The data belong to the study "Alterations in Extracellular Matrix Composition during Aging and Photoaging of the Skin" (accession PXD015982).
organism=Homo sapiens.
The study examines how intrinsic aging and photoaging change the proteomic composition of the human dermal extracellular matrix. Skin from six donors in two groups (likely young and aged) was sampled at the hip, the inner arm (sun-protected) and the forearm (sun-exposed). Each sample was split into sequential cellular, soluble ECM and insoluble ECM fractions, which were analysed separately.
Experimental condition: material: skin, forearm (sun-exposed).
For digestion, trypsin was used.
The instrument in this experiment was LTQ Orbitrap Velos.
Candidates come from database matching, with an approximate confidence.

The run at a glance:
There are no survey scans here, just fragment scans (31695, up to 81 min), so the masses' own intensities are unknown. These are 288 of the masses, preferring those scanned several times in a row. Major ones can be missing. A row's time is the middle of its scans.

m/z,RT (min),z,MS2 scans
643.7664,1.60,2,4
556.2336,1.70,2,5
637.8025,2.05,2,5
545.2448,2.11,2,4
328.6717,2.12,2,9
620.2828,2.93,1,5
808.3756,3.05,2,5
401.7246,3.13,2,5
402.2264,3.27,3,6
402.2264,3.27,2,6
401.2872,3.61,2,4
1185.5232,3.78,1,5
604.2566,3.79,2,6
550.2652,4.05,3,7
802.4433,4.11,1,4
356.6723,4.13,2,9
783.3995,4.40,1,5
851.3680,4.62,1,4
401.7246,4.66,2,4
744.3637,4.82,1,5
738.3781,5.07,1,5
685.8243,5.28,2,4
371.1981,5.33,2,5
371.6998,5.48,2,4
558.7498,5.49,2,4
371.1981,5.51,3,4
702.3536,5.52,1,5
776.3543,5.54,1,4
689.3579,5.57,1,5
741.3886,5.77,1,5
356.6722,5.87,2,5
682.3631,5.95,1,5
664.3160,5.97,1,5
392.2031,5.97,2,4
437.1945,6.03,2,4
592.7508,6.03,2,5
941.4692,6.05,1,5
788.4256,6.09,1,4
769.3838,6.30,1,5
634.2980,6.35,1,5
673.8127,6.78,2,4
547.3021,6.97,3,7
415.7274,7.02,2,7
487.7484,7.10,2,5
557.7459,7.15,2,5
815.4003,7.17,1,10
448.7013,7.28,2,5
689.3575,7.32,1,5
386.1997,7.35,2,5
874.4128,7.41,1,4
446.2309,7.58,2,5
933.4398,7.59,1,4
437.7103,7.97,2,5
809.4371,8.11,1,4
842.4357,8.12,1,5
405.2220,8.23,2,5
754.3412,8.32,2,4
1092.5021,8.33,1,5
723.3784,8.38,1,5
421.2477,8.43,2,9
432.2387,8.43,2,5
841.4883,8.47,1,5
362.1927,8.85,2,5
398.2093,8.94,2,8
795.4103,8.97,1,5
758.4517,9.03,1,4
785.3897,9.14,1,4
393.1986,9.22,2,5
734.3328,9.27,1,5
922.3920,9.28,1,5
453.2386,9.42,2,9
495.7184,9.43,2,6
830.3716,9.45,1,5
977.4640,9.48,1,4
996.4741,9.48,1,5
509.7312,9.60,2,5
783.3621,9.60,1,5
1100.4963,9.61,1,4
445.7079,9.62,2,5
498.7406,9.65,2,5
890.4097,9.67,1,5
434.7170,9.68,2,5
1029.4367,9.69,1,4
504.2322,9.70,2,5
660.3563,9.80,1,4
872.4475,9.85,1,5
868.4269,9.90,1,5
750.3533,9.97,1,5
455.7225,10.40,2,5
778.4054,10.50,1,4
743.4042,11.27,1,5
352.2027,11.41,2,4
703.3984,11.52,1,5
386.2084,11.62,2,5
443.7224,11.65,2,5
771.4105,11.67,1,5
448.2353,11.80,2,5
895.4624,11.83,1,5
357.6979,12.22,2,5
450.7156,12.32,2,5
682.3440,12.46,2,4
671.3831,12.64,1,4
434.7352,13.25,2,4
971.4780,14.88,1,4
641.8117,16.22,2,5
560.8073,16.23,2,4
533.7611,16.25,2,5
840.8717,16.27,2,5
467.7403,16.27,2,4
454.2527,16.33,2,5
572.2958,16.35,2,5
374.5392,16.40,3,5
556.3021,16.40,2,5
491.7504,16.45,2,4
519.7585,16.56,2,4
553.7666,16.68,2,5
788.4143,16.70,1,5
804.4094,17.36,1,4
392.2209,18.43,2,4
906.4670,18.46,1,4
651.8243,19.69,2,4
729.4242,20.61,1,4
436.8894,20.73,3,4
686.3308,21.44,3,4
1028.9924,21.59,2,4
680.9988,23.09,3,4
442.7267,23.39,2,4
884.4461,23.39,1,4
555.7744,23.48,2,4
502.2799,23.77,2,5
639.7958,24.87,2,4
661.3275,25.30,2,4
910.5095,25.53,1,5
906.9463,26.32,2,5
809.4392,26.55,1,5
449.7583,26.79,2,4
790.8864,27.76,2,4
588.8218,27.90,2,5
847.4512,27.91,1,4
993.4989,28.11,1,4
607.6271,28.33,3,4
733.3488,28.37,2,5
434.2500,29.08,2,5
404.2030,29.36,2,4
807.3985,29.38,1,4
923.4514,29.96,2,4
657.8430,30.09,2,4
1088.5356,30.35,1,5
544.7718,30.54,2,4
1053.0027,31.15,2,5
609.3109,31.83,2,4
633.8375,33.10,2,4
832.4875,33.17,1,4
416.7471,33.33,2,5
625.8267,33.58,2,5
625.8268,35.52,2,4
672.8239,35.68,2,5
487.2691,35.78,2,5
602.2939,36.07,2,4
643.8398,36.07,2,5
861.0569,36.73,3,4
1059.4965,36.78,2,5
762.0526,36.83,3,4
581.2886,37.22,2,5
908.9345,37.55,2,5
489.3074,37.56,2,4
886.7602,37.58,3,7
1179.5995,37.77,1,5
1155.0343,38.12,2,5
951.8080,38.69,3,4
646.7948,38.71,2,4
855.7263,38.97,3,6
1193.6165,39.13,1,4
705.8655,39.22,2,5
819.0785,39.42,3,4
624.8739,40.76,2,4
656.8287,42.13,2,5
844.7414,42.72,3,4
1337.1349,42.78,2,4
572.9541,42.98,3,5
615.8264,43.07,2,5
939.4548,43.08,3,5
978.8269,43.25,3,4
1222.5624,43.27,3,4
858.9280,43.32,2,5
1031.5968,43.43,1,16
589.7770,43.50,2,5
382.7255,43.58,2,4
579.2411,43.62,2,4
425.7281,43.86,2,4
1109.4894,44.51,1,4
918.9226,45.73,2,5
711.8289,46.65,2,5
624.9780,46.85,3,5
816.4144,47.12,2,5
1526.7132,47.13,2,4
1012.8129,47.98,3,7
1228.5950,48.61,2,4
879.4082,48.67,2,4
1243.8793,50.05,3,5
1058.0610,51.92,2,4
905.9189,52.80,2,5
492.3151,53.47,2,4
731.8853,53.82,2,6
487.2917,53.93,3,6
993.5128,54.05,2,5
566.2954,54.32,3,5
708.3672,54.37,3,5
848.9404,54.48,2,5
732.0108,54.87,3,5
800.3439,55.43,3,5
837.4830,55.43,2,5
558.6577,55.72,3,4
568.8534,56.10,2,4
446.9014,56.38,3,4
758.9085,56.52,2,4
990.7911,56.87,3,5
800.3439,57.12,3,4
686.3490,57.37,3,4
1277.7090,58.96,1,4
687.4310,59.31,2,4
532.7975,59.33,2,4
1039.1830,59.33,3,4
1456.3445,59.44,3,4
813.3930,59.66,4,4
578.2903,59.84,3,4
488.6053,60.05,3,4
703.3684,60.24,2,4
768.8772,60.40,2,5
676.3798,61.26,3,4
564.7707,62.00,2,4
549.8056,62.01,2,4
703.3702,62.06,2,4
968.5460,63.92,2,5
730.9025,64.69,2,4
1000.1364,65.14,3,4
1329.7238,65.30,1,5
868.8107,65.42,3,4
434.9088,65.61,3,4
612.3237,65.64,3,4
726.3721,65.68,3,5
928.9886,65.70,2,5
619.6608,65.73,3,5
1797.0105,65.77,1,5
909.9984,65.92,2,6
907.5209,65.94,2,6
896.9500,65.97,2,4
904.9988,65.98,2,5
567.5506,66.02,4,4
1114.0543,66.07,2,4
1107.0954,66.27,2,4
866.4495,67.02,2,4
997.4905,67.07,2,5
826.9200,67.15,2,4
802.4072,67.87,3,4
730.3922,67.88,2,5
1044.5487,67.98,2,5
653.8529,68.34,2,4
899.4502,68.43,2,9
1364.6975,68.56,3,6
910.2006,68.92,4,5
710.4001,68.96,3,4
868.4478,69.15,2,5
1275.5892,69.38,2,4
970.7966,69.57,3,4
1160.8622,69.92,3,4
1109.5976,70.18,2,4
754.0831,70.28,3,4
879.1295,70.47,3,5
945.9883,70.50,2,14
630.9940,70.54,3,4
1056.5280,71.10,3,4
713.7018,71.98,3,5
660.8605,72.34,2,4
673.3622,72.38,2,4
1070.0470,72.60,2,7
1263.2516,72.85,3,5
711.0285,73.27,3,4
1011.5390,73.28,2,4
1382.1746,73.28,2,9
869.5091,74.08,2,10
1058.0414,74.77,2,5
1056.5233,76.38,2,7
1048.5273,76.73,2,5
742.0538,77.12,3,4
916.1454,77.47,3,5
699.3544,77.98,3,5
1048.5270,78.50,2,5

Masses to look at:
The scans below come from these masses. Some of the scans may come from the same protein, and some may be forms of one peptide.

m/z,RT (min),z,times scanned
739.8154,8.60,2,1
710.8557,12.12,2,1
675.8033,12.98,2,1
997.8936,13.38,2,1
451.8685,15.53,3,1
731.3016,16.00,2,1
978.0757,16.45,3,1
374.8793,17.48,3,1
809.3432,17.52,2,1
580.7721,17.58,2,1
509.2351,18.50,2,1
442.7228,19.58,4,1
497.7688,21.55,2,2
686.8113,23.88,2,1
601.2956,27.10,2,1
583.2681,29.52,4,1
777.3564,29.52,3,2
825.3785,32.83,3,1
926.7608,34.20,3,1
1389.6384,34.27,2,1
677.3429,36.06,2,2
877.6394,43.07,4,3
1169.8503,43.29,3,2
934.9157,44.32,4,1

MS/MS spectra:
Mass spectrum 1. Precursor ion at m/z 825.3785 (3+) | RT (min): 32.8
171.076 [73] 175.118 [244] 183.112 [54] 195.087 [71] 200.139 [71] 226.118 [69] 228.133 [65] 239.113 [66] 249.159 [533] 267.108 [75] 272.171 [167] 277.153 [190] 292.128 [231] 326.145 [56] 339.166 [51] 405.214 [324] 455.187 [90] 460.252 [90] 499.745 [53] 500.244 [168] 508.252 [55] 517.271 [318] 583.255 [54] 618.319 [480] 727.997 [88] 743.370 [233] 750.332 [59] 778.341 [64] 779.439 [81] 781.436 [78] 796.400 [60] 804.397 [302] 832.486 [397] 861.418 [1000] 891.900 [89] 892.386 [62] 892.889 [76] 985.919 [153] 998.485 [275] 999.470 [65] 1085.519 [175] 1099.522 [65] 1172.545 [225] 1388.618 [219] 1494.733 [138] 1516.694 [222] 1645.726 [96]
Peptide call: LYQVSTHEQSESSHGWTGPSTR
Estimated probability: 99%
Annotated peaks: y(8) = 861.418, a(2) = 249.159, y(6) = 618.319, b(3) = 405.214, y(5) = 517.271, y(7) = 804.397, y(9) = 998.485, y(1) = 175.118, internal YQ = 292.128, y(11) = 1172.545, y(14) = 1516.694, y(13) = 1388.618, b(2) = 277.153, y(10) = 1085.519, y(5)-17 = 500.244, y(18)^2 = 985.919, y(15) = 1645.726, y(4) = 460.252, internal STHE = 455.187, y(16)^2 = 891.900, internal HE = 267.108, internal HG = 195.087, internal QV-28 = 200.139, internal TH = 239.113, internal QV = 228.133, y(14)-17^2 = 750.332, internal STH = 326.145, y(9)^2 = 499.745

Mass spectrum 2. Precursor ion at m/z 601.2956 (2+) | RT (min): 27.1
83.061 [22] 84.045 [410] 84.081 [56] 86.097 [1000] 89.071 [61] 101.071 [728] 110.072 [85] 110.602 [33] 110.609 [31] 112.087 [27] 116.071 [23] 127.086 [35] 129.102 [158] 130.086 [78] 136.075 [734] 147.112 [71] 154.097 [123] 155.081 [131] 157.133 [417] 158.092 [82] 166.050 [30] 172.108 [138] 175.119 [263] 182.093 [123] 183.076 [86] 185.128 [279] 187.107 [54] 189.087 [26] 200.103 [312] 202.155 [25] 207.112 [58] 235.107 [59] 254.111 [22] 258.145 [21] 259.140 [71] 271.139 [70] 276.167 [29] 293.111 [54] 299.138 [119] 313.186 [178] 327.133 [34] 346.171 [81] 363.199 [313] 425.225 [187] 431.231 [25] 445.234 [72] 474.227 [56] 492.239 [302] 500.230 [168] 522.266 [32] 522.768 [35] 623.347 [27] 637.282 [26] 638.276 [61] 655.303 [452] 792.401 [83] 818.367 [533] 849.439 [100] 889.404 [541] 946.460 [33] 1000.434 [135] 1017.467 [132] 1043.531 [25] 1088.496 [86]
Peptide call: LAQAYYESTR
Estimated probability: 99%
Annotated peaks: imm. L/I = 86.097, imm. Y = 136.075, imm. Q = 101.071, y(7) = 889.404, y(6) = 818.367, y(5) = 655.303, a(2) = 157.133, imm. E-18 = 84.045, y(3) = 363.199, internal AQ = 200.103, y(4) = 492.239, b(2) = 185.128, y(1) = 175.119, b(3) = 313.186, y(8)-18^2 = 500.230, internal AQ-28 = 172.108, y(8)-17 = 1000.434, y(8) = 1017.467, internal YY-28 = 299.138, y(9) = 1088.496, y(1)-17 = 158.092, y(3)-17 = 346.171, y(2)-17 = 259.140, internal AQA = 271.139, y(5)-17 = 638.276, internal AY = 235.107, internal AY-28 = 207.112, y(4)-18 = 474.227, internal YE = 293.111, internal YY = 327.133, y(2) = 276.167, imm. R-17 = 112.087, internal ST = 189.087

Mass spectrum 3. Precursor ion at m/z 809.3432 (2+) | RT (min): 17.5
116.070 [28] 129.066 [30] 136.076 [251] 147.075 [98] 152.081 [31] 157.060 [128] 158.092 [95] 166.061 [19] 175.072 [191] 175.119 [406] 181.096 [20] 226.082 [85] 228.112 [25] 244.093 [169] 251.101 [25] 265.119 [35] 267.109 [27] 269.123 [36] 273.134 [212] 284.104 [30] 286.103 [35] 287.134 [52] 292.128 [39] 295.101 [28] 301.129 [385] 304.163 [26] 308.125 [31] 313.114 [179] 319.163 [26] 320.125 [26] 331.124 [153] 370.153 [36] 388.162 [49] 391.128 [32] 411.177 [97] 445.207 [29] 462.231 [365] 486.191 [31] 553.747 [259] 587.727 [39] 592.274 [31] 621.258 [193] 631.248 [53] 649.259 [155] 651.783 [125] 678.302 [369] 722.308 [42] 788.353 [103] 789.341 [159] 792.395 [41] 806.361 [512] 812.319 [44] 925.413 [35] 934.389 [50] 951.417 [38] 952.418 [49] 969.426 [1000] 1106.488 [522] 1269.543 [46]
Peptide call: SSSSYHYQSEGTER
Estimated probability: 99%
Annotated peaks: y(8) = 969.426, y(9) = 1106.488, y(7) = 806.361, y(1) = 175.119, internal YH = 301.129, y(6) = 678.302, y(4) = 462.231, y(9)^2 = 553.747, imm. Y = 136.076, internal YH-28 = 273.134, a(6) = 621.258, b(2) = 175.072, b(3)-18 = 244.093, y(7)-17 = 789.341, b(6) = 649.259, b(4)-18 = 331.124, b(2)-18 = 157.060, y(7)-18 = 788.353, a(2) = 147.075, y(1)-17 = 158.092, b(6)-18 = 631.248, y(2)-17 = 287.134, internal SYH = 388.162, y(10) = 1269.543, b(7) = 812.319, y(12)^2 = 722.308, internal YQ = 292.128, y(8)-18 = 951.417, internal SYH-18 = 370.153, y(4)-17 = 445.207, y(2) = 304.163, internal SY = 251.101

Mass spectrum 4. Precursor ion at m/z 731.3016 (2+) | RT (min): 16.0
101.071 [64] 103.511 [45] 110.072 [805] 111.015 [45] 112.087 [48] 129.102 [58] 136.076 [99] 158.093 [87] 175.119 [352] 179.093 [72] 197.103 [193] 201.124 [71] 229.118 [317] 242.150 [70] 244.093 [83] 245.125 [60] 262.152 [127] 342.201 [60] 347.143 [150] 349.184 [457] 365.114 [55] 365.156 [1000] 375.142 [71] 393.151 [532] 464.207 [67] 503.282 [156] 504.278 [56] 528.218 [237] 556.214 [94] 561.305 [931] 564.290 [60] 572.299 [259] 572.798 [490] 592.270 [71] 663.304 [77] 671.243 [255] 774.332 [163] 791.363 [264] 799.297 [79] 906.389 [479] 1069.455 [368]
Peptide call: [Gln->pyro-Glu]-QGSHYDQAQDSSR
Estimated probability: 99%
Annotated peaks: a(4) = 365.156, imm. H = 110.072, b(4) = 393.151, y(8) = 906.389, y(3) = 349.184, y(9) = 1069.455, y(1) = 175.119, y(7) = 791.363, b(6) = 671.243, a(5) = 528.218, y(7)-17 = 774.332, y(2) = 262.152, imm. Y = 136.076, b(5) = 556.214, y(1)-17 = 158.093, internal DQ = 244.093, b(7) = 799.297, y(6) = 663.304, b(4)-18 = 375.142, y(5) = 592.270, y(4) = 464.207, imm. Q = 101.071, y(2)-17 = 245.125, imm. R-17 = 112.087

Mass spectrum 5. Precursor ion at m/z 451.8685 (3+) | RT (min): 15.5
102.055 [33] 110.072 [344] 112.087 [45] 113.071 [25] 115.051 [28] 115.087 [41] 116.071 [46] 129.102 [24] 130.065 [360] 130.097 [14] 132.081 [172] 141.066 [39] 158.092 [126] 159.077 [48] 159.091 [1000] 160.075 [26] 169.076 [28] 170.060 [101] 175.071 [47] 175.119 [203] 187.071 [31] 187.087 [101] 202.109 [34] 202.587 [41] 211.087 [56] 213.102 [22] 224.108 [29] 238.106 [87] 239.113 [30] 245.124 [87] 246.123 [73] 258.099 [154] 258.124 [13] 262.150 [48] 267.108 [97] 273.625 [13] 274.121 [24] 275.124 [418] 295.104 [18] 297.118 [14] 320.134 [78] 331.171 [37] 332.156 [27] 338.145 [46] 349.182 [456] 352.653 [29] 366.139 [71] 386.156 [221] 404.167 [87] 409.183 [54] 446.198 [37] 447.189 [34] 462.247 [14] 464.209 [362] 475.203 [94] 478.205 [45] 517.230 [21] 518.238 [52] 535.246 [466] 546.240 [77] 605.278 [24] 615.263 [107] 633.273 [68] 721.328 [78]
Peptide call: HHEAASWADSSR
Estimated probability: 99%
Annotated peaks: imm. W = 159.091, y(5) = 535.246, y(3) = 349.182, b(2) = 275.124, y(4) = 464.209, imm. H = 110.072, b(3)-18 = 386.156, y(1) = 175.119, y(1)-17 = 158.092, b(6)-18 = 615.263, internal HE = 267.108, b(4) = 475.203, b(3) = 404.167, y(2)-17 = 245.124, b(4)^2 = 238.106, internal HEA-18 = 320.134, y(6) = 721.328, b(5) = 546.240, b(6) = 633.273, internal HEAA = 409.183, y(2) = 262.150, internal AS = 159.077, internal SS = 175.071, internal HEA = 338.145, imm. R-17 = 112.087, b(3)^2 = 202.587, internal AS-18 = 141.066, y(3)-18 = 331.171, parent-17^3 = 446.198, imm. E = 102.055, internal AD = 187.071, internal HE-28 = 239.113, y(6)-17^2 = 352.653, y(3)-17 = 332.156, a(6) = 605.278, y(5)-18 = 517.230, b(5)^2 = 273.625, internal WA = 258.124

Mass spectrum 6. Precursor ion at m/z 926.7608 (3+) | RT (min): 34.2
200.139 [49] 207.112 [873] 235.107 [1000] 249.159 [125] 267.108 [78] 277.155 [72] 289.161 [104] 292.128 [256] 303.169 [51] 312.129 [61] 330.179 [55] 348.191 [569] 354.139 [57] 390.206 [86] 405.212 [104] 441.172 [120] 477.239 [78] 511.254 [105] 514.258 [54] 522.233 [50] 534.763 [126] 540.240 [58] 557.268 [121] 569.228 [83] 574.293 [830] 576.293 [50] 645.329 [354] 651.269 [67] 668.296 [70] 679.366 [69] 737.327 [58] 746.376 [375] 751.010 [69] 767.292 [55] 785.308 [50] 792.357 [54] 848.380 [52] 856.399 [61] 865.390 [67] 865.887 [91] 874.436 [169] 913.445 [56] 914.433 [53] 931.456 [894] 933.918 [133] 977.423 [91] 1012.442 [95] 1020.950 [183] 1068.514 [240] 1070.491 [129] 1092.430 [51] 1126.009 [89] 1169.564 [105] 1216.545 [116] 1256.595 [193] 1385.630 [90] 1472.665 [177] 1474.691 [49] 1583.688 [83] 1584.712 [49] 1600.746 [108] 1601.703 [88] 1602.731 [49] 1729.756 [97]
Peptide call: SFLYQVSSHEQSESTHGQTAPSTGGR
Estimated probability: 99%
Annotated peaks: b(2) = 235.107, y(10) = 931.456, a(2) = 207.112, y(6) = 574.293, b(3) = 348.191, y(8) = 746.376, y(7) = 645.329, internal YQ = 292.128, y(11) = 1068.514, y(13) = 1256.595, y(20)^2 = 1020.950, y(15) = 1472.665, y(9) = 874.436, y(18)^2 = 933.918, y(21)^2 = 1070.491, y(11)^2 = 534.763, internal LY-28 = 249.159, y(6)-17 = 557.268, internal SSHE = 441.172, y(12) = 1169.564, b(4) = 511.254, y(3) = 289.161, internal LYQ = 405.212, y(17) = 1729.756, y(20)-17^2 = 1012.442, y(17)^2 M+1 = 865.887, y(14) = 1385.630, y(22)-17^2 = 1126.009, y(4) = 390.206, y(16)-17 = 1583.688, y(5) = 477.239, internal HE = 267.108, internal LY = 277.155, y(17)^2 = 865.390, internal SSH = 312.129, internal SHE = 354.139, y(10)-18 = 913.445, b(3)-18 = 330.179, y(16)-17^2 = 792.357, y(10)-17 = 914.433

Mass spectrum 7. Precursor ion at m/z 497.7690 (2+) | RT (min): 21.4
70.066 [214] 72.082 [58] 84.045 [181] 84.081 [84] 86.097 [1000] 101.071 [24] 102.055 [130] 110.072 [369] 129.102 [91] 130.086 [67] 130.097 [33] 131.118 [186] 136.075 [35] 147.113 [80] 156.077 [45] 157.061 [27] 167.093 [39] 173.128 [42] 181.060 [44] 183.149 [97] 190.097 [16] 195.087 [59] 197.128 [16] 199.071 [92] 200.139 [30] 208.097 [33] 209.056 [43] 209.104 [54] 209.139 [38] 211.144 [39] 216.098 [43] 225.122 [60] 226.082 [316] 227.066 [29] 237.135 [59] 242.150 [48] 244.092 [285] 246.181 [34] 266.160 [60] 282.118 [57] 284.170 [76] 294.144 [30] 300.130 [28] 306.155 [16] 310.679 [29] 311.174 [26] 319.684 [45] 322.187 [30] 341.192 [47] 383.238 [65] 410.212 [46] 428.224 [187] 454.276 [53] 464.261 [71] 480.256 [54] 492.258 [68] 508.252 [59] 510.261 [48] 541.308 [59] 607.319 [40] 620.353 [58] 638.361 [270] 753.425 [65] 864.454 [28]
Peptide call: ENLPISGHK
Estimated probability: 99%
Annotated peaks: imm. L/I = 86.097, imm. H = 110.072, b(2)-18 = 226.082, b(2) = 244.092, y(6) = 638.361, imm. P = 70.066, y(4) = 428.224, imm. E-18 = 84.045, a(1) = 102.055, internal LP-28 = 183.149, y(1)-18 = 129.102, imm. K-17 = 84.081, y(1) = 147.113, y(2) = 284.170, internal PISGH = 492.258, y(1)-17 = 130.086, y(2)-18 = 266.160, internal GH = 195.087, y(5) = 541.308, y(6)-18 = 620.353, internal SGH = 282.118, y(3) = 341.192, y(4)-18 = 410.212, y(6)^2 = 319.684, a(2) = 216.098, internal LP = 211.144, internal GH-28 = 167.093, y(6)-18^2 = 310.679, b(2)-17 = 227.066, y(6)-17^2 = 311.174

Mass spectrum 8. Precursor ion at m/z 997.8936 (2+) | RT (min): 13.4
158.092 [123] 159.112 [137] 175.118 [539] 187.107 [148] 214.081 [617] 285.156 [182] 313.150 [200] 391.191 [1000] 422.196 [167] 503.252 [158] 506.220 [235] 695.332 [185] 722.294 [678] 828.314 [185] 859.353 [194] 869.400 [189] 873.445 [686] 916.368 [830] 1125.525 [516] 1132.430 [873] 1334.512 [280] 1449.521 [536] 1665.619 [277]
Peptide call: GSSVSQDSDSEGHSEDSER
Estimated probability: 99%
Annotated peaks: y(3) = 391.191, y(10) = 1132.430, y(8) = 916.368, y(6) = 722.294, b(3)-18 = 214.081, y(1) = 175.118, y(13) = 1449.521, y(12) = 1334.512, y(4) = 506.220, b(4)-18 = 313.150, y(7) = 859.353, internal SV = 187.107, internal SV-28 = 159.112, y(1)-17 = 158.092

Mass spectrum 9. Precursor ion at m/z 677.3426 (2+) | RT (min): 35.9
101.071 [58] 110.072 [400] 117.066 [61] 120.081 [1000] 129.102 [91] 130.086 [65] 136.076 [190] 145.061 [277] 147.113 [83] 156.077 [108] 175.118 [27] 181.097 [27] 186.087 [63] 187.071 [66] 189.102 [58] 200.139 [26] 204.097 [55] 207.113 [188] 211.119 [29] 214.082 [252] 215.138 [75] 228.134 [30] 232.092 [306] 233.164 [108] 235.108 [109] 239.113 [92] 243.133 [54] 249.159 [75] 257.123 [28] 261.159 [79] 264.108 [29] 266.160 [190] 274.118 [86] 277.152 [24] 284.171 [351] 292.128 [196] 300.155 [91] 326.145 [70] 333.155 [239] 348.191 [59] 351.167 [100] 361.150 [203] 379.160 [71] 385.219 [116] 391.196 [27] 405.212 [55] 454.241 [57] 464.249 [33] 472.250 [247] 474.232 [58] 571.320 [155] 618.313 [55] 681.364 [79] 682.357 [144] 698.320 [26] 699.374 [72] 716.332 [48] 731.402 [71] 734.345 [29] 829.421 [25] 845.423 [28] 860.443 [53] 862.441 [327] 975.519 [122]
Peptide call: SGSFLYQVSTHK
Estimated probability: 99%
Annotated peaks: imm. F = 120.081, imm. H = 110.072, y(2) = 284.171, y(7) = 862.441, b(3) = 232.092, b(2) = 145.061, b(3)-18 = 214.082, y(4) = 472.250, b(4)-18 = 361.150, internal YQ = 292.128, y(2)-18 = 266.160, imm. Y = 136.076, internal SF-28 = 207.113, y(5) = 571.320, y(6)-17 = 682.357, y(8) = 975.519, y(3) = 385.219, internal SF = 235.108, internal FL-28 = 233.164, a(4) = 351.167, internal TH = 239.113, y(1)-18 = 129.102, y(1) = 147.113, y(6)-18 = 681.364, internal FL = 261.159, internal LY-28 = 249.159, y(6) = 699.374, b(4) = 379.160, internal STH = 326.145, y(1)-17 = 130.086, a(2) = 117.066, internal SFL = 348.191, imm. Q = 101.071, b(5)-18 = 474.232, y(4)-18 = 454.241, internal LYQ = 405.212, a(3) = 204.097, internal QV = 228.134, internal TH-28 = 211.119, internal YQV = 391.196, internal QV-28 = 200.139, internal LY = 277.152

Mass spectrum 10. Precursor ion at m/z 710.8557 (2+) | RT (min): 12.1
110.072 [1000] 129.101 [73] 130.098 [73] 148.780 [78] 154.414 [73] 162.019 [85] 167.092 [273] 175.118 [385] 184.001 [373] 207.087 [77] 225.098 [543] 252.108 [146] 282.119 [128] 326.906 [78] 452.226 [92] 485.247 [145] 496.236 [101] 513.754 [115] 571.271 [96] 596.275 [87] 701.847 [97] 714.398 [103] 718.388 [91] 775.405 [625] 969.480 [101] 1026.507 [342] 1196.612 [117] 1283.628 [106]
Peptide call: HSGIGH[Carbamidomethyl]GQASSAVR
Estimated probability: 90%
Annotated peaks: imm. H = 110.072, y(8) = 775.405, b(2) = 225.098, y(1) = 175.118, y(10) = 1026.507, internal GH[Carbamidomethyl] = 252.108, y(9)^2 = 485.247, b(3) = 282.119, y(12) = 1196.612, y(10)^2 = 513.754, y(13) = 1283.628, y(9) = 969.480, parent-18^2 = 701.847, b(5) = 452.226, y(7) = 718.388, b(2)-18 = 207.087

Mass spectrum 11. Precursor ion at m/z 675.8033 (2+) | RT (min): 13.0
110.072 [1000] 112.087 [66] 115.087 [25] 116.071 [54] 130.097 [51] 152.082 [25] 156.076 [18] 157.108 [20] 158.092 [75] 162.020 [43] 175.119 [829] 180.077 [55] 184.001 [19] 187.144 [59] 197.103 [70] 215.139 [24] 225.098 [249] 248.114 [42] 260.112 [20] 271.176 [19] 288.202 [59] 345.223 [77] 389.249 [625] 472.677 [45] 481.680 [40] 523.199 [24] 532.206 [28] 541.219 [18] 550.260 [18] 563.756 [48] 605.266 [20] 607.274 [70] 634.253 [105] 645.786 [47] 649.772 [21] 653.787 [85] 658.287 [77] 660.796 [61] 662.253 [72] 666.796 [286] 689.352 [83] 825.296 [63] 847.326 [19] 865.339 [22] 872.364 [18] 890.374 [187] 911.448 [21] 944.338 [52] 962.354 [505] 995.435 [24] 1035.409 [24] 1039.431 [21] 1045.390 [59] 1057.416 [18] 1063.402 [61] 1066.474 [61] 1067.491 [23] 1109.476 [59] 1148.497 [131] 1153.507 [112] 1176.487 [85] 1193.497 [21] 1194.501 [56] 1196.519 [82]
Peptide call: HSASQEGQDTIR with a sodium ion in place of a proton (+21.982 Da) (unlocalised)
Estimated probability: 90%
Annotated peaks: imm. H = 110.072, y(1) = 175.119, y(3) = 389.249, b(9) = 962.354, parent-18^2 = 666.796, b(2) = 225.098, a(11) = 1148.497, a(6) = 634.253, b(11) = 1176.487, y(6) = 689.352, y(11)-17 = 1196.519, y(1)-17 = 158.092, b(6) = 662.253, y(11)^2 = 607.274, a(2) = 197.103, imm. R-17 = 112.087, b(10) = 1063.402, b(10)-18 = 1045.390, internal TI-28 = 187.144, y(2) = 288.202, y(10)-17 = 1109.476, b(9)-18 = 944.338, y(10)^2 = 563.756, b(9)-18^2 = 472.677, b(9)^2 = 481.680, b(10)^2 = 532.206, b(10)-18^2 = 523.199, internal TI = 215.139, a(10) = 1035.409, y(1)-18 = 157.108, y(2)-17 = 271.176, b(8) = 847.326

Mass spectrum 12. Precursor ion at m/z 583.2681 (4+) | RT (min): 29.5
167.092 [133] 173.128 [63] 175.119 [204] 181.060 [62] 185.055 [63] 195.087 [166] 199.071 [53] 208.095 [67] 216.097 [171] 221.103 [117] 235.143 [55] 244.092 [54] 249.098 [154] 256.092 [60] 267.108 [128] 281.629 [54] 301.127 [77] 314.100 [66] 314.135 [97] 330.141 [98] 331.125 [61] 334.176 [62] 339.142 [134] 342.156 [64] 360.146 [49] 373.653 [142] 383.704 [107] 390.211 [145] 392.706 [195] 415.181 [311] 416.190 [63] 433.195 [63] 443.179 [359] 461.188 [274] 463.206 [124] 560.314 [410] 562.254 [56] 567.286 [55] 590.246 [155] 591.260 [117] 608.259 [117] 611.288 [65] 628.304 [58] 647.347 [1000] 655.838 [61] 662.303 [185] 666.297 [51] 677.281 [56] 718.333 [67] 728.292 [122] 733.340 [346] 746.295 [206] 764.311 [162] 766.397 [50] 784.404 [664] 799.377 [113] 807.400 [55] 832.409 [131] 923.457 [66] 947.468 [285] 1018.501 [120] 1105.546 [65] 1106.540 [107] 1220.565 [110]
Peptide call: EHGHFSSLSQDSAYHSGIQSR
Estimated probability: 99%
Annotated peaks: y(6) = 647.347, y(7) = 784.404, y(5) = 560.314, b(4)-18 = 443.179, y(8) = 947.468, b(4) = 461.188, y(1) = 175.119, y(7)^2 = 392.706, internal SQ = 216.097, internal HG = 195.087, b(7)-18 = 764.311, b(5)-18 = 590.246, b(2)-18 = 249.098, y(3) = 390.211, b(6)-18^2 = 339.142, internal HG-28 = 167.092, b(2) = 267.108, y(9) = 1018.501, b(5) = 608.259, y(11) = 1220.565, y(7)-18^2 = 383.704, internal YH = 301.127, y(13)^2 = 718.333, y(10) = 1105.546, internal GHF = 342.156, a(4) = 433.195, internal SQD = 331.125, b(6)-18 = 677.281, internal QD = 244.092, y(12)-17^2 = 666.297, y(7)-18 = 766.397

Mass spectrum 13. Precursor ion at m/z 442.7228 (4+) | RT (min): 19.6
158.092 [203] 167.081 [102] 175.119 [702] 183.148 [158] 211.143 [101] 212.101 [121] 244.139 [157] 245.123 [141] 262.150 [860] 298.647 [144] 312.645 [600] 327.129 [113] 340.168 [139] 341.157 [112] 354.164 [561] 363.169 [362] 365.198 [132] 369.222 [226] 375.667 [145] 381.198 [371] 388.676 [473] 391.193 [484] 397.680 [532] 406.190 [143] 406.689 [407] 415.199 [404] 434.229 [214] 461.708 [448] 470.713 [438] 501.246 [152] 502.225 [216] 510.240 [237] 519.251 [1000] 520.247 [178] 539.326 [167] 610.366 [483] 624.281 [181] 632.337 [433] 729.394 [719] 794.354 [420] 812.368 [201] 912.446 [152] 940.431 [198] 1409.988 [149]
Peptide call: SRHENTSQVPLQESR
Estimated probability: 99%
Annotated peaks: y(4) = 519.251, y(2) = 262.150, y(6) = 729.394, y(1) = 175.119, b(5)^2 = 312.645, b(6)-18^2 = 354.164, b(7)-18^2 = 397.680, y(3) = 391.193, b(8)-18^2 = 461.708, b(8)^2 = 470.713, y(5) = 632.337, b(7)-18 = 794.354, b(7)^2 = 406.689, b(3) = 381.198, b(6)^2 = 363.169, b(4) = 510.240, y(4)-17 = 502.225, y(1)-17 = 158.092, b(7) = 812.368, b(8) = 940.431, b(5) = 624.281, b(9)^2 = 520.247, internal PL-28 = 183.148, b(2) = 244.139, y(4)-18 = 501.246, y(2)-17 = 245.123, y(6)^2 = 365.198, internal PL = 211.143

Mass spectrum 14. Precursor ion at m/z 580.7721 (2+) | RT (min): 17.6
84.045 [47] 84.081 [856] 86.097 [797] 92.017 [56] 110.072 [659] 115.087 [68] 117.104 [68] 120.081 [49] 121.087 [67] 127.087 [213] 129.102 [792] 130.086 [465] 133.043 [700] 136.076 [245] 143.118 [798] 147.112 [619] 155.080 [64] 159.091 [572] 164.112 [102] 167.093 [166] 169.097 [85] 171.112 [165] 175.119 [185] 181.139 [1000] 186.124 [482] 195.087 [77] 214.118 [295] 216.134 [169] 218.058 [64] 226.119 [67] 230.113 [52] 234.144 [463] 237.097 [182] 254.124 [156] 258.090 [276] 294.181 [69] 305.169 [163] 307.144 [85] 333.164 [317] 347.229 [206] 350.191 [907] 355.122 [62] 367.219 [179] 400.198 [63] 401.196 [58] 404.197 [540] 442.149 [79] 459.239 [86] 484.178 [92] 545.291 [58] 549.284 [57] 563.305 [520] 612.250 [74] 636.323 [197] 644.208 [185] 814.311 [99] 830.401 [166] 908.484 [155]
Peptide call: GLC[Carbamidomethyl]GHSSDISK
Estimated probability: 99%
Annotated peaks: imm. K-17 = 84.081, a(2) = 143.118, imm. L/I = 86.097, y(1)-18 = 129.102, imm. C(cam) = 133.043, imm. H = 110.072, y(1) = 147.112, y(1)-17 = 130.086, y(2) = 234.144, y(3) = 347.229, y(6) = 636.323, y(2)-18 = 216.134, y(8) = 830.401, b(2) = 171.112, b(8) = 814.311, internal C[Carbamidomethyl]GHS = 442.149, b(6) = 612.250, y(5) = 549.284

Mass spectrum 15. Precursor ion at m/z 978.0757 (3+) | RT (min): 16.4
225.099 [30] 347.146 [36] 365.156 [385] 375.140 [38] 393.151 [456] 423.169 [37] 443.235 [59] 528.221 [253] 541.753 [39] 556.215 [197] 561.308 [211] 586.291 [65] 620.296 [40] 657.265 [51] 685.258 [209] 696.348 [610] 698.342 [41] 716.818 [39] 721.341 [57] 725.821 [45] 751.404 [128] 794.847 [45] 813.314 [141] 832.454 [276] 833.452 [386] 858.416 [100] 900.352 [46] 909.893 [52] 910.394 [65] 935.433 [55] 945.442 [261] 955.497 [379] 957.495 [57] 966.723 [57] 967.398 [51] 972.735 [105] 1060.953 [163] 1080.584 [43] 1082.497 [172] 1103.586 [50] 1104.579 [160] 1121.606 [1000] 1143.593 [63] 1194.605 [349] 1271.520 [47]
Peptide call: [Gln->pyro-Glu]-QGSHYEQSVDSSGHSGSHHSHTTSQER
Estimated probability: 99%
Annotated peaks: b(4) = 393.151, a(4) = 365.156, y(8) = 945.442, a(5) = 528.221, b(6) = 685.258, b(5) = 556.215, y(9) = 1082.497, b(7) = 813.314, y(7) = 858.416, y(17)^2 M+1 = 910.394, y(6) = 721.341, y(17)^2 = 909.893, a(6) = 657.265, y(18)^2 = 967.398, b(8) = 900.352, y(13)^2 = 725.821, y(5) = 620.296, y(9)^2 = 541.753, y(13)-18^2 = 716.818, b(4)-18 = 375.140

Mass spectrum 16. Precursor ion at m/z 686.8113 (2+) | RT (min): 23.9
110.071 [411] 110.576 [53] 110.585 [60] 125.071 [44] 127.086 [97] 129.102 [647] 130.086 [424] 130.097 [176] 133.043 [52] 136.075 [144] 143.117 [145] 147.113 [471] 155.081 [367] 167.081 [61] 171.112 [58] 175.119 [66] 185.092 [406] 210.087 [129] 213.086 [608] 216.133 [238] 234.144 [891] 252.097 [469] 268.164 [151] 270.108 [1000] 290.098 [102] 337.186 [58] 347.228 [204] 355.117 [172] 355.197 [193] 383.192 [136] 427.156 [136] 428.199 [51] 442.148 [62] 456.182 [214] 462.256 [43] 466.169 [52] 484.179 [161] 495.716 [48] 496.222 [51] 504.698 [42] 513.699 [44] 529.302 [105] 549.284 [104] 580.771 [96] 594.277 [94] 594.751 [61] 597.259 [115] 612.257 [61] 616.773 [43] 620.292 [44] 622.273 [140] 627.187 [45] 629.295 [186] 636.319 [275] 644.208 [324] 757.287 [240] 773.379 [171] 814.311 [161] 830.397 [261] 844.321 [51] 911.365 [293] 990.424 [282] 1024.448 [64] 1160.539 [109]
Relative to scan 14, this peptide measures about 212.08 Da heavier. Recurring here: that scan's y(1), y(2), y(3), y(5), y(6) and y(8). Shifted by that mass: scan 14's b(2) to 383.192 (b(4) here).
Peptide call: DPGLC[Carbamidomethyl]GHSSDISK
Estimated probability: 99%
Annotated peaks: b(3) = 270.108, y(2) = 234.144, y(1)-18 = 129.102, b(2) = 213.086, y(1) = 147.113, b(3)-18 = 252.097, y(1)-17 = 130.086, imm. H = 110.071, a(2) = 185.092, internal PG = 155.081, b(9) = 911.365, y(9) = 990.424, y(6) = 636.319, y(8) = 830.397, y(2)-18 = 216.133, b(9)^2 = 456.182, y(3) = 347.228, a(4) = 355.197, y(12)^2 = 629.295, internal C[Carbamidomethyl]GH = 355.117, y(7) = 773.379, internal PGL = 268.164, internal GL-28 = 143.117, internal PGLC[Carbamidomethyl]GH = 622.273, b(4) = 383.192, internal HSSD = 427.156, y(11) = 1160.539, y(5) = 549.284, internal SSD = 290.098, internal PG-28 = 127.086, y(11)^2 = 580.771, internal C[Carbamidomethyl]GHS = 442.148, internal GL = 171.112, imm. C(cam) = 133.043, y(9)^2 M+1 = 496.222, y(9)^2 = 495.716, b(10)^2 = 513.699, y(12)-18^2 = 620.292, y(4) = 462.256, b(10)-18^2 = 504.698

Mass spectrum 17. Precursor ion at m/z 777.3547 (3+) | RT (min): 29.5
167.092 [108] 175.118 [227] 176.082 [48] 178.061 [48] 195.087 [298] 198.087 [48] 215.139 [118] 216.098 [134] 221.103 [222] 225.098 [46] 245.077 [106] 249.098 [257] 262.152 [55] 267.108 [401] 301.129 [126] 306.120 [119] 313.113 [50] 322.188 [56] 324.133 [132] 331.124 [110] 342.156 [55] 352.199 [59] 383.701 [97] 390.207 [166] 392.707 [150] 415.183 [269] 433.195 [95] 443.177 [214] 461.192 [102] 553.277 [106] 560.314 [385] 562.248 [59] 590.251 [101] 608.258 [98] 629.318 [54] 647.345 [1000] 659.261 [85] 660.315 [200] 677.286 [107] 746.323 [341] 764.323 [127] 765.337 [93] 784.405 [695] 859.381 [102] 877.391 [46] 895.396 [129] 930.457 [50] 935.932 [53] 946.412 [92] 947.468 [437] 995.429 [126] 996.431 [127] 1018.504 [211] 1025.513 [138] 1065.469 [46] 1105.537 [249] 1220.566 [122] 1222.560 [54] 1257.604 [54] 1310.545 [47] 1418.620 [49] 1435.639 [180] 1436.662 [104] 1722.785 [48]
Same neutral mass as scan 12, at another charge and at about the same time. Recurring here: scan 12's y(5), y(6), y(7), y(7)^2, y(8), y(9), y(10) and y(11).
Peptide call: EHGHFSSLSQDSAYHSGIQSR
Estimated probability: 99%
Annotated peaks: y(6) = 647.345, y(7) = 784.405, y(8) = 947.468, b(2) = 267.108, y(5) = 560.314, internal HG = 195.087, b(2)-18 = 249.098, y(10) = 1105.537, y(1) = 175.118, b(4)-18 = 443.177, y(9) = 1018.504, y(13) = 1435.639, y(3) = 390.207, y(7)^2 = 392.707, internal SQ = 216.098, b(3) = 324.133, b(8) = 895.396, internal YH = 301.129, y(11) = 1220.566, b(3)-18 = 306.120, internal SQD = 331.124, internal HG-28 = 167.092, b(6)-18 = 677.286, y(10)^2 = 553.277, b(4) = 461.192, b(5)-18 = 590.251, b(5) = 608.258, y(7)-18^2 = 383.701, a(4) = 433.195, internal GHF = 342.156, y(2) = 262.152, internal SQD-18 = 313.113, y(13)-17 = 1418.620, internal SQ-18 = 198.087, y(16) = 1722.785, internal HS = 225.098, b(8)-18 = 877.391

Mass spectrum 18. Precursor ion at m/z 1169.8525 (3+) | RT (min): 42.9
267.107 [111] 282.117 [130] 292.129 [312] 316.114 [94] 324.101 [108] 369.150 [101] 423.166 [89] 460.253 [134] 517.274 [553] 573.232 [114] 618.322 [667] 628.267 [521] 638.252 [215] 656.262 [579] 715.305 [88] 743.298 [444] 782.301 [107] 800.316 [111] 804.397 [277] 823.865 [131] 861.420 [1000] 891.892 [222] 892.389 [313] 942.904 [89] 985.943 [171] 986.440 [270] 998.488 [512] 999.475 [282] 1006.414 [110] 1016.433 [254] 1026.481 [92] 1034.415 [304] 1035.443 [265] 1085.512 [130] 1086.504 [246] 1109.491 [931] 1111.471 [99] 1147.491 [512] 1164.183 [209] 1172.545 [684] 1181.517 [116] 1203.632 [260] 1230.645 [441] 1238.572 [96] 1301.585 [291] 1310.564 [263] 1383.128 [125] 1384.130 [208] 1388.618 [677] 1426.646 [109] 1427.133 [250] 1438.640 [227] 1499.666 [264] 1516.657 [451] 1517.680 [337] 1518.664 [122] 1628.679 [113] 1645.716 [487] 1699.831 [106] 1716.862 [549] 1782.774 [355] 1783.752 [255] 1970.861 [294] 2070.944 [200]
Against scan 1, the neutral mass is about 1033.42 Da heavier. The peaks in common include scan 1's y(7), y(8), y(9), y(10), y(11), y(13), y(15) and y(16)^2. Shifted by that mass: scan 1's b(2) to 1310.564 (b(13) here).
Peptide call: SGETSGHSGSFLYQVSTHEQSESSHGWTGPSTR
Estimated probability: 99%
Annotated peaks: y(8) = 861.420, y(11) = 1172.545, y(13) = 1388.618, y(6) = 618.322, b(7) = 656.262, y(5) = 517.274, a(7) = 628.267, y(9) = 998.488, b(12) = 1147.491, y(15) = 1645.716, b(8) = 743.298, y(16) = 1782.774, y(16)^2 M+1 = 892.389, internal YQ = 292.129, b(11) = 1034.415, y(18) = 1970.861, y(12) = 1301.585, y(7) = 804.397, y(18)^2 M+1 = 986.440, y(14)-17 = 1499.666, b(13) = 1310.564, y(16)^2 = 891.892, b(7)-18 = 638.252, parent-17^3 = 1164.183, y(18)^2 = 985.943, y(4) = 460.253, y(10) = 1085.512, internal SGH = 282.117, y(25)^2 = 1383.128, y(15)-17 = 1628.679, internal HE = 267.107, b(9) = 800.316, y(26)^2 = 1426.646, b(9)-18 = 782.301, internal SGHS = 369.150, a(8) = 715.305

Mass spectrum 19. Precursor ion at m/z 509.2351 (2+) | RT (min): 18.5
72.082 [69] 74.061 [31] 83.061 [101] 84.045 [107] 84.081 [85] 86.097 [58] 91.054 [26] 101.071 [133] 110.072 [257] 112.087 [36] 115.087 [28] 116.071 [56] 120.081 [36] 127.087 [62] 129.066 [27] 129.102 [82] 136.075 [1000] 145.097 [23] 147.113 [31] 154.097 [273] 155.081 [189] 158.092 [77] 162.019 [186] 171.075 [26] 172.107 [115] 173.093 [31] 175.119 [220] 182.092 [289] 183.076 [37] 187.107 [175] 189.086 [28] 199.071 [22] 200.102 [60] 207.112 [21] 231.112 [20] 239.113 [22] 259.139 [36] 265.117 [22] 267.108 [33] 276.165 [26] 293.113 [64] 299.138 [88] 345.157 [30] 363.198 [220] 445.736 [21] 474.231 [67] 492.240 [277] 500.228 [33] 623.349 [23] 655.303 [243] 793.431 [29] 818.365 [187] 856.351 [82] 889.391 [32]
Relative to scan 2, the neutral mass is about 184.12 Da lighter. Recurring here: scan 2's y(1), y(2), y(3), y(4), y(5) and y(6).
Peptide call: QAYYESTR
Estimated probability: 99%
Annotated peaks: imm. Y = 136.075, b(2)-18 = 182.092, y(4) = 492.240, y(5) = 655.303, y(3) = 363.198, y(1) = 175.119, y(6) = 818.365, a(1) = 101.071, a(2) = 172.107, imm. E-18 = 84.045, y(1)-17 = 158.092, y(4)-18 = 474.231, internal YE = 293.113, b(2) = 200.102, b(2)-17 = 183.076, y(2)-17 = 259.139, imm. R-17 = 112.087, parent-18^2 = 500.228, imm. T = 74.061, b(3)-18 = 345.157, internal ST = 189.086, y(2) = 276.165, internal ST-18 = 171.075, internal YE-28 = 265.117

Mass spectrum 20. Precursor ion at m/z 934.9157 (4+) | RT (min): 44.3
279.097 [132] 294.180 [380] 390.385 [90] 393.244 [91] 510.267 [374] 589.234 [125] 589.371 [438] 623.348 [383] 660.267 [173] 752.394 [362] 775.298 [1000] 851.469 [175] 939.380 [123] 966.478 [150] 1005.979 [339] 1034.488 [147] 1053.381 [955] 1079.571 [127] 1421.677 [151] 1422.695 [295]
Peptide call: HGSYGSADYDYGESGFRHSQHGSVSYNSNPVVFK via the M+1 peak
Estimated probability: 50%
Annotated peaks: b(8) = 775.298, b(10) = 1053.381, y(5) = 589.371, y(2) = 294.180, b(7) = 660.267, internal DY = 279.097, b(6) = 589.234, y(3) = 393.244

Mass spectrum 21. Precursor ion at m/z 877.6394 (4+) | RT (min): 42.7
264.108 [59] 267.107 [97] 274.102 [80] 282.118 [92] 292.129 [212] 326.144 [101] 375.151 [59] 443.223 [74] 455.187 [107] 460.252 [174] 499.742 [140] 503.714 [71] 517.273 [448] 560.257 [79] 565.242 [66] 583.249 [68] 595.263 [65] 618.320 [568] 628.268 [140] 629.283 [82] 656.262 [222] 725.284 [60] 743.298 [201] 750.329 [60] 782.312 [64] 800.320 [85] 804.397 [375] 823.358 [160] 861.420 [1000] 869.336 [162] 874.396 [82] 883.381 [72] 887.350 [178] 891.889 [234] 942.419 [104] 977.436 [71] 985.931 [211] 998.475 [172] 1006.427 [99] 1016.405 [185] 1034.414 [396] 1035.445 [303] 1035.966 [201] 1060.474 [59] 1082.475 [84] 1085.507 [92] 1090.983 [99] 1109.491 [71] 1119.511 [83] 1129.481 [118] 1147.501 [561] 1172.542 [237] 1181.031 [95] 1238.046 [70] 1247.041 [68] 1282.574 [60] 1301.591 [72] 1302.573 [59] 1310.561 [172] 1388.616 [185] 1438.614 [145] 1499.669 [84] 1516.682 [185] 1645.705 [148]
Same neutral mass as scan 18, at another charge and at about the same time. Shared peaks include scan 18's y(9), y(10), y(11), y(12), y(13), y(15), y(16)^2 and y(18)^2.
Peptide call: SGETSGHSGSFLYQVSTHEQSESSHGWTGPSTR
Estimated probability: 99%
Annotated peaks: y(8) = 861.420, y(6) = 618.320, b(12) = 1147.501, y(5) = 517.273, b(11) = 1034.414, y(7) = 804.397, y(11) = 1172.542, y(16)^2 = 891.889, b(7) = 656.262, internal YQ = 292.129, y(18)^2 = 985.931, b(8) = 743.298, b(11)-18 = 1016.405, y(14) = 1516.682, y(13) = 1388.616, b(10) = 887.350, y(4) = 460.252, b(13) = 1310.561, y(9) = 998.475, b(10)-18 = 869.336, y(15)^2 = 823.358, y(15) = 1645.705, b(14) = 1438.614, y(9)^2 = 499.742, a(7) = 628.268, b(12)-18 = 1129.481, internal STHE = 455.187, y(17)^2 = 942.419, internal STH = 326.144, a(11) = 1006.427, y(20)-17^2 = 1090.983, internal HE = 267.107, y(21)^2 = 1181.031, y(10) = 1085.507, internal SGH = 282.118, b(9) = 800.320, y(14)-17 = 1499.669, a(12) = 1119.511, y(23)^3 = 874.396, b(3) = 274.102, y(4)-17 = 443.223, y(12) = 1301.591, y(16)-17^2 = 883.381, b(24)-17^2 = 1247.041, b(12)-18^2 = 565.242, b(9)-18 = 782.312, a(13) = 1282.574, y(14)-17^2 = 750.329, b(8)-18 = 725.284, b(4) = 375.151, y(23)-17^2 = 1302.573, internal SGH-18 = 264.108, b(20)^2 = 1060.474

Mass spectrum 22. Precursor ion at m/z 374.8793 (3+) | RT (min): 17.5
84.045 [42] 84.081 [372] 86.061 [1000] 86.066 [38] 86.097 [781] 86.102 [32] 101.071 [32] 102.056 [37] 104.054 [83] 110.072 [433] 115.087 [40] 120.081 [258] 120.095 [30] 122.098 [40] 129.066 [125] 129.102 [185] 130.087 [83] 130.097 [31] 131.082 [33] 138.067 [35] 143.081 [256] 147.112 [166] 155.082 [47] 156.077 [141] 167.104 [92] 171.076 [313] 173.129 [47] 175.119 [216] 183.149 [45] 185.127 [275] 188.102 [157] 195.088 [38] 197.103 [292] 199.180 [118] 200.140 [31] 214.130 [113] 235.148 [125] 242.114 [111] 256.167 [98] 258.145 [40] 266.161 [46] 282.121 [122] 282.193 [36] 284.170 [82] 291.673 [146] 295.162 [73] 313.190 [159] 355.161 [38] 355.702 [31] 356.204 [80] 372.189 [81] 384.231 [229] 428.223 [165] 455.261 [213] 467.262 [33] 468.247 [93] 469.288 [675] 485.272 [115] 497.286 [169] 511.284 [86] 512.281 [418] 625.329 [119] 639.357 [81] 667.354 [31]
Peptide call: no peptide assigned

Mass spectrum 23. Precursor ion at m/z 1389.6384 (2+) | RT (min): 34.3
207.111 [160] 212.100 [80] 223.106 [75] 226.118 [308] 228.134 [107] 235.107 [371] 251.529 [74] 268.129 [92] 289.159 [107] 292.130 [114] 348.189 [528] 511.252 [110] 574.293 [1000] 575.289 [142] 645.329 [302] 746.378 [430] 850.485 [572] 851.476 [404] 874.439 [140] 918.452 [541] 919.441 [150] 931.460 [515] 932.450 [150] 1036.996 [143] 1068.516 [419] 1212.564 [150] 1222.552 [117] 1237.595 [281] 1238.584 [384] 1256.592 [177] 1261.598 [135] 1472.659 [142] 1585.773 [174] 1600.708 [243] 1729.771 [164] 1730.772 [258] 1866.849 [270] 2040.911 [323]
The same neutral mass as scan 6, at another charge and at about the same time. The peaks in common include that scan's y(7), y(8), y(9), y(10), y(11), y(13), y(15) and y(17).
Peptide call: SFLYQVSSHEQSESTHGQTAPSTGGR
Estimated probability: 99%
Annotated peaks: y(6) = 574.293, b(3) = 348.189, y(10) = 931.460, y(8) = 746.378, y(11) = 1068.516, y(13)-18 = 1238.584, b(2) = 235.107, y(20) = 2040.911, y(7) = 645.329, y(18) = 1866.849, y(17) M+1 = 1730.772, y(16) = 1600.708, y(13) = 1256.592, y(17) = 1729.771, a(2) = 207.111, y(15) = 1472.659, y(9) = 874.439, internal YQ = 292.130, b(4) = 511.252, y(3) = 289.159, internal QV = 228.134

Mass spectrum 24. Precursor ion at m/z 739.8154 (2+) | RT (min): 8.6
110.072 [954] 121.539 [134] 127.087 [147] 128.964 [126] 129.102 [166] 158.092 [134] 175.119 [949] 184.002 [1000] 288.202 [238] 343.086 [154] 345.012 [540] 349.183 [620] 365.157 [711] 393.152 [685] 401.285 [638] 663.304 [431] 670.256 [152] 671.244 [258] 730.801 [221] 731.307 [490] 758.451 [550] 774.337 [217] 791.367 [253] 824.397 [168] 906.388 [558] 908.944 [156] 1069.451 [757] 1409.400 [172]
Compared with scan 4, the neutral mass is about 17.03 Da heavier. Recurring here: scan 4's y(1), y(3), y(6), y(7), y(8) and y(9).
Peptide call: QGSHYDQAQDSSR
Estimated probability: 99%
Annotated peaks: imm. H = 110.072, y(1) = 175.119, y(9) = 1069.451, b(4)-17 = 393.152, y(3) = 349.183, y(8) = 906.388, parent-17^2 = 731.307, y(6) = 663.304, b(6)-17 = 671.244, y(7) = 791.367, parent-18^2 = 730.801, y(7)-17 = 774.337, b(6)-18 = 670.256, a(2) = 158.092

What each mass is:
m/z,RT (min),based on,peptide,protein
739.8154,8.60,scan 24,QGSHYDQAQDSSR,FLG
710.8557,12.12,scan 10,HSGIGH[Carbamidomethyl]GQASSAVR,FLG
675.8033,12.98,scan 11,"HSASQEGQDTIR plus a sodium ion in place of a proton (+21.982 Da), site not determined",FLG
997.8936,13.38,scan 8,GSSVSQDSDSEGHSEDSER,FLG
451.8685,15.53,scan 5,HHEAASWADSSR,FLG
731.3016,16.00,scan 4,[Gln->pyro-Glu]-QGSHYDQAQDSSR,FLG
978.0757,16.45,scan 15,[Gln->pyro-Glu]-QGSHYEQSVDSSGHSGSHHSHTTSQER,FLG
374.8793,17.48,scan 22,no label,-
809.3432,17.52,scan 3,SSSSYHYQSEGTER,FLG
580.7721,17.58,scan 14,GLC[Carbamidomethyl]GHSSDISK,FLG
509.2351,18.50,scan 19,QAYYESTR,FLG
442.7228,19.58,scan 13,SRHENTSQVPLQESR,FLG
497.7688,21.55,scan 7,ENLPISGHK,FLG
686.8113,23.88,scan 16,DPGLC[Carbamidomethyl]GHSSDISK,FLG
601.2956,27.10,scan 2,LAQAYYESTR,FLG
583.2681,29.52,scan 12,EHGHFSSLSQDSAYHSGIQSR,FLG
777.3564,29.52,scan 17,EHGHFSSLSQDSAYHSGIQSR,FLG
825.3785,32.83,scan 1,LYQVSTHEQSESSHGWTGPSTR,FLG
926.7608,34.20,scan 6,SFLYQVSSHEQSESTHGQTAPSTGGR,FLG
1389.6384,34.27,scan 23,SFLYQVSSHEQSESTHGQTAPSTGGR,FLG
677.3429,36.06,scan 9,SGSFLYQVSTHK,FLG
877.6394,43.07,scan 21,SGETSGHSGSFLYQVSTHEQSESSHGWTGPSTR,FLG
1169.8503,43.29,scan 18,SGETSGHSGSFLYQVSTHEQSESSHGWTGPSTR,FLG
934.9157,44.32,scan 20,HGSYGSADYDYGESGFRHSQHGSVSYNSNPVVFK via the M+1 peak (uncertain),"FLG, if the peptide is right"

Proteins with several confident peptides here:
- Scans 1, 2, 3, 4, 5, 6, 7, 8, 9, 10, 11, 12, 13, 14, 15, 16, 17, 18, 19, 21, 23 and 24: 18 peptides of Filaggrin (FLG, P20930). These scans cover residues 81-90, 92-100, 274-288, 506-517, 790-801, 943-961, 1237-1248, 1440-1465, 1825-1851, 2019-2032, 2115-2127, 2728-2760, 3927-3947, 3952-3965 and 4035-4047 of its 4061 residues. Scan 20 may belong here too.